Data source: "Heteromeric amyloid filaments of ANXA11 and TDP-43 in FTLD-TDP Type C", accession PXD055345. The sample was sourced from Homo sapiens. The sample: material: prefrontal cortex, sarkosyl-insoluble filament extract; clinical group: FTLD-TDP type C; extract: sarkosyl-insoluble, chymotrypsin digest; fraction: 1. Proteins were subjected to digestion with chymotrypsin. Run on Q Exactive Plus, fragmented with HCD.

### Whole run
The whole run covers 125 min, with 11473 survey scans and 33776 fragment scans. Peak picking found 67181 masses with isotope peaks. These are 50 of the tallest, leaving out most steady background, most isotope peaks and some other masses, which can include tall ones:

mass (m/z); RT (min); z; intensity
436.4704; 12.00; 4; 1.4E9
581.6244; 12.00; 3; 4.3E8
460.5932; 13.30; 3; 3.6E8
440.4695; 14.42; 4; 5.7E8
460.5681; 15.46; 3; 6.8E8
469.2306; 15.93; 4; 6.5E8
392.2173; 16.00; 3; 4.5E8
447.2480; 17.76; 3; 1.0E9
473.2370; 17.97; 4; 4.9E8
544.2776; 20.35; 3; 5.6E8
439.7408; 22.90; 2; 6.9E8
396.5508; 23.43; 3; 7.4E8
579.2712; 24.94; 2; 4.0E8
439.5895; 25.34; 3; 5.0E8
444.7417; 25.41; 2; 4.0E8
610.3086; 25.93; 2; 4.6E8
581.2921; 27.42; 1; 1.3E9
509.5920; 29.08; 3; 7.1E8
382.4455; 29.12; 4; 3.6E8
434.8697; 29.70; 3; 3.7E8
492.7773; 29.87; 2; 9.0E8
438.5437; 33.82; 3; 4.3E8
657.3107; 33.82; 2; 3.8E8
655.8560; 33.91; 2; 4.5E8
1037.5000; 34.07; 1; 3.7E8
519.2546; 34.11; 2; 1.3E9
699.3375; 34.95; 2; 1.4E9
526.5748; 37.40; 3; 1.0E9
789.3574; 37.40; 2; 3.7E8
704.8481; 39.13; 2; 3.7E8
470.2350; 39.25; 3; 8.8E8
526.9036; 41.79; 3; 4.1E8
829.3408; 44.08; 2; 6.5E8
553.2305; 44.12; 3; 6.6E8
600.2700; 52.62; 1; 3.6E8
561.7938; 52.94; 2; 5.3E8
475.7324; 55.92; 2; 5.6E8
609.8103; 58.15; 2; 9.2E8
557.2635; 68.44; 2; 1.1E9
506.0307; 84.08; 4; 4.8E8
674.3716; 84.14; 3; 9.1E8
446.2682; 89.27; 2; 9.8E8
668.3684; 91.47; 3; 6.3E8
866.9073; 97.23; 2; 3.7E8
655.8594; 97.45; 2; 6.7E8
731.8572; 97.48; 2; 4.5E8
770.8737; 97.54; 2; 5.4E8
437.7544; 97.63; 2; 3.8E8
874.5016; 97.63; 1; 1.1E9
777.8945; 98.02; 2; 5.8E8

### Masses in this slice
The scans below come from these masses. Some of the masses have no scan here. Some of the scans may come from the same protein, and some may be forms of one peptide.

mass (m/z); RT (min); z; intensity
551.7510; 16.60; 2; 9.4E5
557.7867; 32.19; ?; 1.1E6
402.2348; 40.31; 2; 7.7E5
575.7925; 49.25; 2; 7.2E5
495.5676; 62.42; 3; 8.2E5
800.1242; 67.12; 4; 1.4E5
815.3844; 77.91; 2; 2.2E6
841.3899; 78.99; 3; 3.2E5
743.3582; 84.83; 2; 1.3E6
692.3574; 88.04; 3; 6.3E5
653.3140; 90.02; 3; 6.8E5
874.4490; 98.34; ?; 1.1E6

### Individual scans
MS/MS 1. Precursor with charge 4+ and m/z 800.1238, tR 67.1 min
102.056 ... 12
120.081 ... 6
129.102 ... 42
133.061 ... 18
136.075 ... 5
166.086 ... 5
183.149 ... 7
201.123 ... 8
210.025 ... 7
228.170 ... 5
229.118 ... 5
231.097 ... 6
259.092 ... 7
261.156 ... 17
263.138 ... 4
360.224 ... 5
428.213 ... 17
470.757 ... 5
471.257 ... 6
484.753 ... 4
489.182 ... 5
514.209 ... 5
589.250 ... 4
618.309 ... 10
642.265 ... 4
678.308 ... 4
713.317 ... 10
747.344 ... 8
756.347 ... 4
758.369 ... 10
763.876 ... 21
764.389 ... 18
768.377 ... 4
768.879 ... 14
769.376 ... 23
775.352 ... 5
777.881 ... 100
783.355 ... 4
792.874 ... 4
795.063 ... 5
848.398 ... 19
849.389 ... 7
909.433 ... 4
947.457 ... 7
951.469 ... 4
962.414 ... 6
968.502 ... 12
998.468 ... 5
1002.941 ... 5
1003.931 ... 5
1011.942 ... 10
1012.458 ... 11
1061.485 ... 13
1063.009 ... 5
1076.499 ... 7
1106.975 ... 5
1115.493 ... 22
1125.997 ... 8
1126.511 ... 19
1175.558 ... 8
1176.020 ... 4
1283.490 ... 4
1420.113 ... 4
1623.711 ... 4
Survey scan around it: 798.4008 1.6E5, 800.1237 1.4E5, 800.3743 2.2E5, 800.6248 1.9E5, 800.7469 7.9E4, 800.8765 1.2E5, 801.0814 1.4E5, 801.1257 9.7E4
Fragment ions: 102.056 imm E | 133.061 y1 | 201.123 b2 | 261.156 y2 | 360.224 y3 | 428.213 b8 2+ | 471.257 y4-H2O | 484.753 b9 2+ | 489.182 internal TEEE | 618.309 y5 | 747.344 y6 | 758.369 b7 | 775.352 y27 4+ | 848.398 y7 | 947.457 y8 | 951.469 b9-NH3 | 962.414 b17 2+ | 968.502 b9 | 1002.941 b18-H2O 2+ | 1011.942 b18 2+ | 1061.485 b19 2+ | 1076.499 y9 | 1106.975 y19-NH3 2+ | 1115.493 y19 2+ | 1125.997 b20 2+ | 1175.558 y10
Plausible peptides: {"VTKNGEEPLPSEEEHC(cam)SVVEVTEEEVKN": "secure"}
From: Calcium/calmodulin-dependent protein kinase kinase 1 (CAMKK1, Q8N5S9)

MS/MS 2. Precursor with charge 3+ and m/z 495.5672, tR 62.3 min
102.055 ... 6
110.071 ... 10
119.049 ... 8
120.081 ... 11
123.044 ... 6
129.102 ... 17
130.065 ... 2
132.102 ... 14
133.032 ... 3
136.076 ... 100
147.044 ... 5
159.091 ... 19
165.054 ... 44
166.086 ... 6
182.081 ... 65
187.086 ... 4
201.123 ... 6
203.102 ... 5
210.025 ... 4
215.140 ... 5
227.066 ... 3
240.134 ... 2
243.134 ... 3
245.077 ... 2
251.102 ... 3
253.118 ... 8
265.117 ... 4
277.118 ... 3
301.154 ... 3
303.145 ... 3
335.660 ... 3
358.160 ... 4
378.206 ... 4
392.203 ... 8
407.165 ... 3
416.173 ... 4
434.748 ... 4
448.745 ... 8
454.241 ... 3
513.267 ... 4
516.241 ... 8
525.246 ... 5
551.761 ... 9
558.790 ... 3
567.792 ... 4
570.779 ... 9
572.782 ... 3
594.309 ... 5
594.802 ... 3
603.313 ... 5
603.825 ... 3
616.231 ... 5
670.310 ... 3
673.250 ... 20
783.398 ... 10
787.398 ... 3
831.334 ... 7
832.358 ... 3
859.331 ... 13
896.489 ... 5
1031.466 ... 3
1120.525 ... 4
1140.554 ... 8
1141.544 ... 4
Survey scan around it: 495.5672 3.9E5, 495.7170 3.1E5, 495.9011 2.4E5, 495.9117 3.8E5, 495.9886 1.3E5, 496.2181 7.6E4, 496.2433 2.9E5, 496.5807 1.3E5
Fragment ions: 102.055 imm E | 110.071 imm H | 136.076 imm Y | 182.081 y1 | 215.140 internal EL-CO | 227.066 internal ED-H2O | 243.134 internal EL | 245.077 internal ED | 335.660 b6 2+ | 358.160 internal LED | 392.203 b7 2+ | 448.745 b8 2+ | 454.241 b4 | 513.267 b9 2+ | 570.779 b10 2+ | 670.310 b6 | 783.398 b7 | 896.489 b8 | 1140.554 b10
Plausible peptides: {"KSTHSELLEDYY": "secure"}
From: ATP-binding cassette sub-family D member 3 (ABCD3, P28288)

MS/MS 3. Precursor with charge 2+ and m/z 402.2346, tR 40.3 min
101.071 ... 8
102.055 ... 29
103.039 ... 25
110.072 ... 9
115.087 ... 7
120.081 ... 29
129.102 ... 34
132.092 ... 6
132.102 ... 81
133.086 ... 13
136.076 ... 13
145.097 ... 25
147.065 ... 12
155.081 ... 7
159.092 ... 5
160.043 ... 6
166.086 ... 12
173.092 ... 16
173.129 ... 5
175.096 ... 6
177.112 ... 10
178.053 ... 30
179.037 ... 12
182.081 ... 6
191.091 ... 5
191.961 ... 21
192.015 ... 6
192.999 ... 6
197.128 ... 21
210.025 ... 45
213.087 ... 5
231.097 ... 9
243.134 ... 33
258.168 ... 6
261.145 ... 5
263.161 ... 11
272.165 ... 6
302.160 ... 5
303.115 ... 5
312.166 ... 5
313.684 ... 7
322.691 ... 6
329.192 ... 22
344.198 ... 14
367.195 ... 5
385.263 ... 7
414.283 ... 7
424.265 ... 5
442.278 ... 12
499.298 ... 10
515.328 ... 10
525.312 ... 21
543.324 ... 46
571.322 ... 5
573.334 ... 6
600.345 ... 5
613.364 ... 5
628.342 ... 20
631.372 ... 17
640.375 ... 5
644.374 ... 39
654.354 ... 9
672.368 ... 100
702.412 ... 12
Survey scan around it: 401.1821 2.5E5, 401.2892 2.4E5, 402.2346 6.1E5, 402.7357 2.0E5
Fragment ions: 102.055 imm E | 132.102 y1 | 145.097 a2 | 155.081 b2-H2O | 173.092 b2 | 213.087 internal TE-H2O | 231.097 internal TE | 243.134 y2-H2O | 261.145 y2 | 263.161 b5-H2O 2+ | 272.165 b5 2+ | 312.166 b3-NH3 | 329.192 b3 | 414.283 a4 | 424.265 b4-H2O | 442.278 b4 | 515.328 a5 | 525.312 b5-H2O | 543.324 b5 | 613.364 y5-H2O | 631.372 y5 | 644.374 a6 | 654.354 b6-H2O | 672.368 b6 | 702.412 y6
Plausible peptides: {"TARITEL": "secure"}
From: ATP-binding cassette sub-family D member 3 (ABCD3, P28288)

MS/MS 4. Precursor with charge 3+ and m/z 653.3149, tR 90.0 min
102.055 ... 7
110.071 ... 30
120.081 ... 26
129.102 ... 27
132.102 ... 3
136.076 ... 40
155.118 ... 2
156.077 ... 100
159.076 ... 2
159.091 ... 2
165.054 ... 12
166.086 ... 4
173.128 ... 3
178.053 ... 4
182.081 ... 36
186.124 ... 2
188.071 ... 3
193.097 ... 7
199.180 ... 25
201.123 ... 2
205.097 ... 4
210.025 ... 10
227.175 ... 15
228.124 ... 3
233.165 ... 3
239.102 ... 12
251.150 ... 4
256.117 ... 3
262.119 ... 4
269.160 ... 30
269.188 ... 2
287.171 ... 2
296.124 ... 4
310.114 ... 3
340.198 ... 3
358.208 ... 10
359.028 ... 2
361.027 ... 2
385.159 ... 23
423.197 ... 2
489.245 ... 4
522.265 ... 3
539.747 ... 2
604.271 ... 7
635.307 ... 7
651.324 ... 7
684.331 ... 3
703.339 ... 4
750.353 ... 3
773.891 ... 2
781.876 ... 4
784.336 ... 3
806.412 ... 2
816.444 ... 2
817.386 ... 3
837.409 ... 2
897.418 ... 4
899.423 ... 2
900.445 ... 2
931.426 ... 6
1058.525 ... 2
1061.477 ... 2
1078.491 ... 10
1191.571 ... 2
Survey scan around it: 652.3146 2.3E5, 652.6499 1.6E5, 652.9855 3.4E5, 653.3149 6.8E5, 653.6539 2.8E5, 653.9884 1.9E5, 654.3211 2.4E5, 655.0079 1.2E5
Fragment ions: 120.081 imm F | 136.076 imm Y | 159.076 b2 | 182.081 y1 | 239.102 y2 | 269.160 b3-H2O | 287.171 b3 | 296.124 y3 | 340.198 b4-H2O | 358.208 b4 | 651.324 b12 2+ | 684.331 b7 | 781.876 b14 2+ | 899.423 y8 | 1058.525 b10
Plausible peptides: {"SAKAPNDFNLKDFNVGGY picked at isotope +1": "uncertain", "SAKAPNDFNLKDFN(deam)VGGY": "outside chance"}
From: Glycogen phosphorylase, muscle form (PYGM, P11217)

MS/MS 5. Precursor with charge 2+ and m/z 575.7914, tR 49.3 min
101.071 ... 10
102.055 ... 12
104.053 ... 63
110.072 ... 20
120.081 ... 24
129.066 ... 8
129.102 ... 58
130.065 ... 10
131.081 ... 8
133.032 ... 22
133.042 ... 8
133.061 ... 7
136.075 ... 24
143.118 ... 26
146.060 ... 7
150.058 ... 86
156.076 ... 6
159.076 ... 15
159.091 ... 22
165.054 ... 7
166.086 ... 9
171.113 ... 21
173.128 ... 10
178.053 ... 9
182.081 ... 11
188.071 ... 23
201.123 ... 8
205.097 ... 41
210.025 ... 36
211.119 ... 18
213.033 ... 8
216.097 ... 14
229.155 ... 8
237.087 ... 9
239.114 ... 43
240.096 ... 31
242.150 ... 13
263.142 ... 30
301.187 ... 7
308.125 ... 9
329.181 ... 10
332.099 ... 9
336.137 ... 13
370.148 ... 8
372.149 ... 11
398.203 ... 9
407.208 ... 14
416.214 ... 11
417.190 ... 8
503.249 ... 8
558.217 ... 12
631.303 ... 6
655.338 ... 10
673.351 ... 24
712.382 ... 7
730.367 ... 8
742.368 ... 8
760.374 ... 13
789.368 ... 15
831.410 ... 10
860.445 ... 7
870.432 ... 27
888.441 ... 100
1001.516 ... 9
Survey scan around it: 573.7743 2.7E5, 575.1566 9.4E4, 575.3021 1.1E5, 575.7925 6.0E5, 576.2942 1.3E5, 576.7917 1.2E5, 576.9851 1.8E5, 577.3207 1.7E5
Fragment ions: 104.053 imm M | 131.081 a2 | 150.058 y1 | 159.076 b2 | 216.097 internal SAG | 242.150 internal AGL | 263.142 y2 | 329.181 internal AVSA | 407.208 b9-H2O 2+ | 416.214 b9 2+ | 503.249 b5 | 655.338 b7-H2O | 673.351 b7 | 742.368 b8-H2O | 860.445 a10 | 870.432 b10-H2O | 888.441 b10 | 1001.516 b11
Plausible peptides: {"TGTKDAVSAGLM": "secure"}
From: Perilipin-4 (PLIN4, Q96Q06)

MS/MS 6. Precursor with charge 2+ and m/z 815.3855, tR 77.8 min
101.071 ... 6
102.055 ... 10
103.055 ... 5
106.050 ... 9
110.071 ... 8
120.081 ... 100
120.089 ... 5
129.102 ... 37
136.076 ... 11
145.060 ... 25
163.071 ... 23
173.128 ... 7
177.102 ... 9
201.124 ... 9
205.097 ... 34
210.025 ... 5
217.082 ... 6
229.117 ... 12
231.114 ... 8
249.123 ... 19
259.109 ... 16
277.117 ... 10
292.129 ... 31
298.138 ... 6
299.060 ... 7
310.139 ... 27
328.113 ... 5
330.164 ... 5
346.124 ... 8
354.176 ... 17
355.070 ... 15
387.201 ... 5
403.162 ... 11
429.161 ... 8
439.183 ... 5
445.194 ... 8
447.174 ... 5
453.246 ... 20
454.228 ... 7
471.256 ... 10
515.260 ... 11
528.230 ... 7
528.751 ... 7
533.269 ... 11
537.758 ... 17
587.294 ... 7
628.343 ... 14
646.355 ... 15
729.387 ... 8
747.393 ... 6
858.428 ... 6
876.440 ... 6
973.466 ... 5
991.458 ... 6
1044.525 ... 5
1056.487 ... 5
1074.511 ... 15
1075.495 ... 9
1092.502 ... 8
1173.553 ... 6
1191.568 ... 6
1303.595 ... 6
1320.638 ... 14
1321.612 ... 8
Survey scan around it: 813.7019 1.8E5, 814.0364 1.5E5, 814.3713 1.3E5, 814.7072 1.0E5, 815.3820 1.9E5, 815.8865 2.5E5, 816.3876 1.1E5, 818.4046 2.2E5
Fragment ions: 101.071 imm Q | 102.055 a1 | 106.050 y1 | 120.081 imm F | 145.060 y2-H2O | 163.071 y2 | 173.128 internal TV-CO | 177.102 internal FG-CO | 201.124 internal TV | 205.097 internal FG | 217.082 internal DT | 229.117 internal VE | 249.123 a2 | 259.109 b2-H2O | 277.117 b2 | 292.129 y3-H2O | 310.139 y3 | 328.113 internal TED-H2O | 330.164 internal TVE | 346.124 internal TED | 387.201 b3-H2O | 439.183 y4 | 445.194 internal EDTV | 447.174 internal TEDT | 515.260 b4-H2O | 533.269 b4 | 537.758 b9-H2O 2+ | 587.294 b10-H2O 2+ | 628.343 b5-H2O | 646.355 b5 | 729.387 b6-H2O | 747.393 b6 | 858.428 b7-H2O | 876.440 b7 | 973.466 b8-H2O | 991.458 b8 | 1074.511 b9-H2O | 1075.495 b9-NH3 | 1092.502 b9 | 1191.568 b10 | 1303.595 b11-NH3 | 1320.638 b11
Plausible peptides: {"EFKQITEDTVEFGS": "secure"}
From: ATP-binding cassette sub-family D member 3 (ABCD3, P28288)

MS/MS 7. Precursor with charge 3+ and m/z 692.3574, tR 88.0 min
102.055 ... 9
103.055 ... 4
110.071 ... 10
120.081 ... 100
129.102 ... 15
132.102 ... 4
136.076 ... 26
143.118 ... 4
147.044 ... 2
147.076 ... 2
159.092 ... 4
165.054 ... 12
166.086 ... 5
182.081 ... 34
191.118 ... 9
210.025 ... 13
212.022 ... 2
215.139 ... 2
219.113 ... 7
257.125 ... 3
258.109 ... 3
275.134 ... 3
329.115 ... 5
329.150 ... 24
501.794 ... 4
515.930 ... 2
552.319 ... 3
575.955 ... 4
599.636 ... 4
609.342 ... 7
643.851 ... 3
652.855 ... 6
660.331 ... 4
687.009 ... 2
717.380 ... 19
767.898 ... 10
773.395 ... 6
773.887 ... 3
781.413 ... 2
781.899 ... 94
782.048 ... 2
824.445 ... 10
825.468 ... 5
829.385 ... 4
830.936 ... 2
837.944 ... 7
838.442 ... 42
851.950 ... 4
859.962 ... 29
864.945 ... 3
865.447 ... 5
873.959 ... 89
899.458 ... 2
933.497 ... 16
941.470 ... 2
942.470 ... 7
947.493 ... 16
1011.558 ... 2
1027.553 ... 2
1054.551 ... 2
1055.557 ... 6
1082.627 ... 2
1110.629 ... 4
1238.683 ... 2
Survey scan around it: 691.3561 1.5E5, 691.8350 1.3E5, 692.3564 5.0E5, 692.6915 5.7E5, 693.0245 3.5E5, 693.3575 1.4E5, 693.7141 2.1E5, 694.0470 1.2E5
Fragment ions: 102.055 imm E | 120.081 imm F | 136.076 imm Y | 182.081 y1 | 191.118 internal AF-CO | 215.139 internal IT | 219.113 internal AF | 329.150 y2 | 501.794 b8 2+ | 552.319 b9 2+ | 609.342 b10 2+ | 643.851 b11-H2O 2+ | 652.855 b11 2+ | 717.380 b12 2+ | 781.899 b13 2+ | 838.442 b14 2+ | 865.447 b15-NH3 2+ | 873.959 b15 2+ | 947.493 b16 2+
Plausible peptides: {"RYVNSRLITNSEEIAFY": "secure"}
From: ATP-binding cassette sub-family D member 3 (ABCD3, P28288)

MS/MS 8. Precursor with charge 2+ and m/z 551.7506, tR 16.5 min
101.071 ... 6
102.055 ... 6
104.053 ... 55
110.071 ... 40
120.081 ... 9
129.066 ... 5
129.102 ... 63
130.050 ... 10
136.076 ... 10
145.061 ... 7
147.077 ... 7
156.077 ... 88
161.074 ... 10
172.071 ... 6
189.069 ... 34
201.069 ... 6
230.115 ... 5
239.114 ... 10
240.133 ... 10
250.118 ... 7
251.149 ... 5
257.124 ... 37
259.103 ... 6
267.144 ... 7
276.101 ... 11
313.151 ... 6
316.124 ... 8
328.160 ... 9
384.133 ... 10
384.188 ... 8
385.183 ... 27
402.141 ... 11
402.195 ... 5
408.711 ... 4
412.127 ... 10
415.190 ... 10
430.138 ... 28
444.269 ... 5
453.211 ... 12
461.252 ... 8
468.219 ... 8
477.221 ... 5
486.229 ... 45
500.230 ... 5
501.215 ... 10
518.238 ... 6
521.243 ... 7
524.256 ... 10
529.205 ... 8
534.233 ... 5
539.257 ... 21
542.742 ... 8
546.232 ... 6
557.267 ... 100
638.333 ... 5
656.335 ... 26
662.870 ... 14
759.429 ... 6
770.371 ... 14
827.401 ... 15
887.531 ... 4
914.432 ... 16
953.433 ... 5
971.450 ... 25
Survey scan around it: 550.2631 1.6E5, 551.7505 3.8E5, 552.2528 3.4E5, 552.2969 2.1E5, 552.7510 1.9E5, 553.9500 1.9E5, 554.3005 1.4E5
Fragment ions: 101.071 internal GA-CO | 104.053 imm M | 110.071 imm H | 129.066 internal GA | 145.061 internal GS | 156.077 y1 | 161.074 a2 | 172.071 internal GN | 189.069 b2 | 230.115 internal ATG | 239.114 y2-H2O | 257.124 y2 | 259.103 internal SGN | 276.101 b3 | 316.124 internal GSGN | 328.160 y3 | 385.183 y4 | 430.138 b5-NH3 | 468.219 y5-H2O | 477.221 y11-H2O 2+ | 486.229 y5 | 518.238 a6 | 529.205 b6-NH3 | 539.257 y6-H2O | 542.742 prec-H2O 2+ | 546.232 b6 | 557.267 y6 | 656.335 y7 | 770.371 y8 | 827.401 y9 | 914.432 y10 | 971.450 y11
Plausible peptides: {"MGSGNVATGATH": "secure"}
From: Perilipin-4 (PLIN4, Q96Q06)

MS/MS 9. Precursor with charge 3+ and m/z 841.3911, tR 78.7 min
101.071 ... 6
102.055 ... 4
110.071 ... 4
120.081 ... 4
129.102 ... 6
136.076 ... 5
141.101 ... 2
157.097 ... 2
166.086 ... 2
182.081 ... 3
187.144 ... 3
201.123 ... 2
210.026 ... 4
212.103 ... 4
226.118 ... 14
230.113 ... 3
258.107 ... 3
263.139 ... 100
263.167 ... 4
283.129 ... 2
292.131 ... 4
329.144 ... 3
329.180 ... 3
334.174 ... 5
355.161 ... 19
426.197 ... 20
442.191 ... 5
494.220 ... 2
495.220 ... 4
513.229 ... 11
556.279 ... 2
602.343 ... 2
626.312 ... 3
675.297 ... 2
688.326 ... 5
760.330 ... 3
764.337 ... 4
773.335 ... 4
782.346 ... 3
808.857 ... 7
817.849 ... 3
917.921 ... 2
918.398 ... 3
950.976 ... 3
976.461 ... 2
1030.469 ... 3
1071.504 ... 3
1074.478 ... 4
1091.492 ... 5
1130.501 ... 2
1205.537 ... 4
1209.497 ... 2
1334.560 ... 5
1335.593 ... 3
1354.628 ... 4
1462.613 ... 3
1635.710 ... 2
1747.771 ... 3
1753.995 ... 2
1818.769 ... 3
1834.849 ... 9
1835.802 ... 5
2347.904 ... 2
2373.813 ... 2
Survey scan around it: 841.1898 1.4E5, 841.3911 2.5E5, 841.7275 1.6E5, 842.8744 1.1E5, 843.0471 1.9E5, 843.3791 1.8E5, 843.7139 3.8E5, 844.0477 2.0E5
Fragment ions: 101.071 imm Q | 102.055 imm E | 120.081 imm F | 166.086 y1 | 201.123 internal LS | 212.103 internal QT-H2O | 226.118 internal PQ | 230.113 internal QT | 258.107 internal EQ | 263.139 y2 | 329.144 internal QEA | 329.180 b4 | 334.174 y3 | 355.161 internal PQE | 426.197 internal PQEA | 442.191 internal SPQE | 688.326 y6 | 773.335 b16-H2O 2+ | 782.346 b16 2+ | 808.857 b17-H2O 2+ | 917.921 b19 2+ | 976.461 b10 | 1030.469 b21 2+ | 1074.478 b11-NH3 | 1091.492 b11 | 1130.501 b23 2+ | 1205.537 b13 | 1334.560 b14 | 1462.613 b15 | 1834.849 b19
Plausible peptides: {"GGLTSSRTTDN(deam)GGEQTALSPQEAPF": "secure"}
From: Perilipin-4 (PLIN4, Q96Q06)

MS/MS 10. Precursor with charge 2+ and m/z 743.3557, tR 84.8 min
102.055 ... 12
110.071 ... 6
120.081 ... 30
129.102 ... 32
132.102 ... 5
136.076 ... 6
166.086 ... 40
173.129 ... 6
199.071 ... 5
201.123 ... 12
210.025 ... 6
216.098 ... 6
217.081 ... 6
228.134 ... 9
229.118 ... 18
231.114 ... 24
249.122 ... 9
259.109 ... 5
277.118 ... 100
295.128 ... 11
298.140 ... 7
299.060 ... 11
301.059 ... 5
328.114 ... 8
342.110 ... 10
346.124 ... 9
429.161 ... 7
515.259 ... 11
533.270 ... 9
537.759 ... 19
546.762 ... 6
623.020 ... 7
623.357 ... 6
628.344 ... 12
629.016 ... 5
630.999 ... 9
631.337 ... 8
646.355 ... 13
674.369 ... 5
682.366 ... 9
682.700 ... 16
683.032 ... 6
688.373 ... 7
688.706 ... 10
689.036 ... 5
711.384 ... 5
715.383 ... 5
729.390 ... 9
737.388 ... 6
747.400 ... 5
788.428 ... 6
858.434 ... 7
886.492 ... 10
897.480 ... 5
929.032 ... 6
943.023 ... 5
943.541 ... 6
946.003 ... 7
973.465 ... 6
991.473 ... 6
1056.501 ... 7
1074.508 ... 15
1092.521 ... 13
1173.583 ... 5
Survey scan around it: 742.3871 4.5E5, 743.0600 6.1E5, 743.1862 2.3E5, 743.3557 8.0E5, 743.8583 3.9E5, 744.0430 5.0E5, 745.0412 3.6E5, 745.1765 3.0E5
Relative to scan 6, the neutral mass is about 144.06 Da lighter. The peaks in common include scan 6's b2, b4, b5, b6, b8 and b9. Shifted by that mass: scan 6's y4 to 295.128 (y2 here).
Fragment ions: 102.055 a1 | 120.081 imm F | 166.086 y1 | 173.129 internal TV-CO | 199.071 internal DT-H2O | 201.123 internal TV | 217.081 internal DT | 229.118 internal VE | 249.122 a2 | 259.109 b2-H2O | 277.118 b2 | 295.128 y2 | 328.114 internal TED-H2O | 346.124 internal TED | 515.259 b4-H2O | 533.270 b4 | 537.759 b9-H2O 2+ | 546.762 b9 2+ | 628.344 b5-H2O | 646.355 b5 | 729.390 b6-H2O | 747.400 b6 | 858.434 b7-H2O | 973.465 b8-H2O | 991.473 b8 | 1074.508 b9-H2O | 1092.521 b9 | 1173.583 b10-H2O
Plausible peptides: {"EFKQITEDTVEF": "secure"}
From: ATP-binding cassette sub-family D member 3 (ABCD3, P28288)

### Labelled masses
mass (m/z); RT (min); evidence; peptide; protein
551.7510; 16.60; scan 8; MGSGNVATGATH; PLIN4
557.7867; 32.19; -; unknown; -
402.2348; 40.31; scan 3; TARITEL; ABCD3
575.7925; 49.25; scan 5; TGTKDAVSAGLM; PLIN4
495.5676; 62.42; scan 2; KSTHSELLEDYY; ABCD3
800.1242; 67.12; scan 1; VTKNGEEPLPSEEEHC(cam)SVVEVTEEEVKN; CAMKK1
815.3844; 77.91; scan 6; EFKQITEDTVEFGS; ABCD3
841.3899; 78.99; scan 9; GGLTSSRTTDN(deam)GGEQTALSPQEAPF; PLIN4
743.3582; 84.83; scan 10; EFKQITEDTVEF; ABCD3
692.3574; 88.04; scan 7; RYVNSRLITNSEEIAFY; ABCD3
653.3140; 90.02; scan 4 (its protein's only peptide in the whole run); SAKAPNDFNLKDFNVGGY picked at isotope +1 (uncertain); PYGM (rests on one peptide)
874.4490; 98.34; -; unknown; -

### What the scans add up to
- Scans 2, 3, 6, 7 and 10: 5 peptides of ATP-binding cassette sub-family D member 3 (ABCD3, P28288). These scans cover residues 266-282, 347-358, 388-394 and 646-659 of its 659 residues.
- Scans 5, 8 and 9: 3 peptides of Perilipin-4 (PLIN4, Q96Q06). These scans cover residues 1024-1046 and 1065-1089 of its 1371 residues.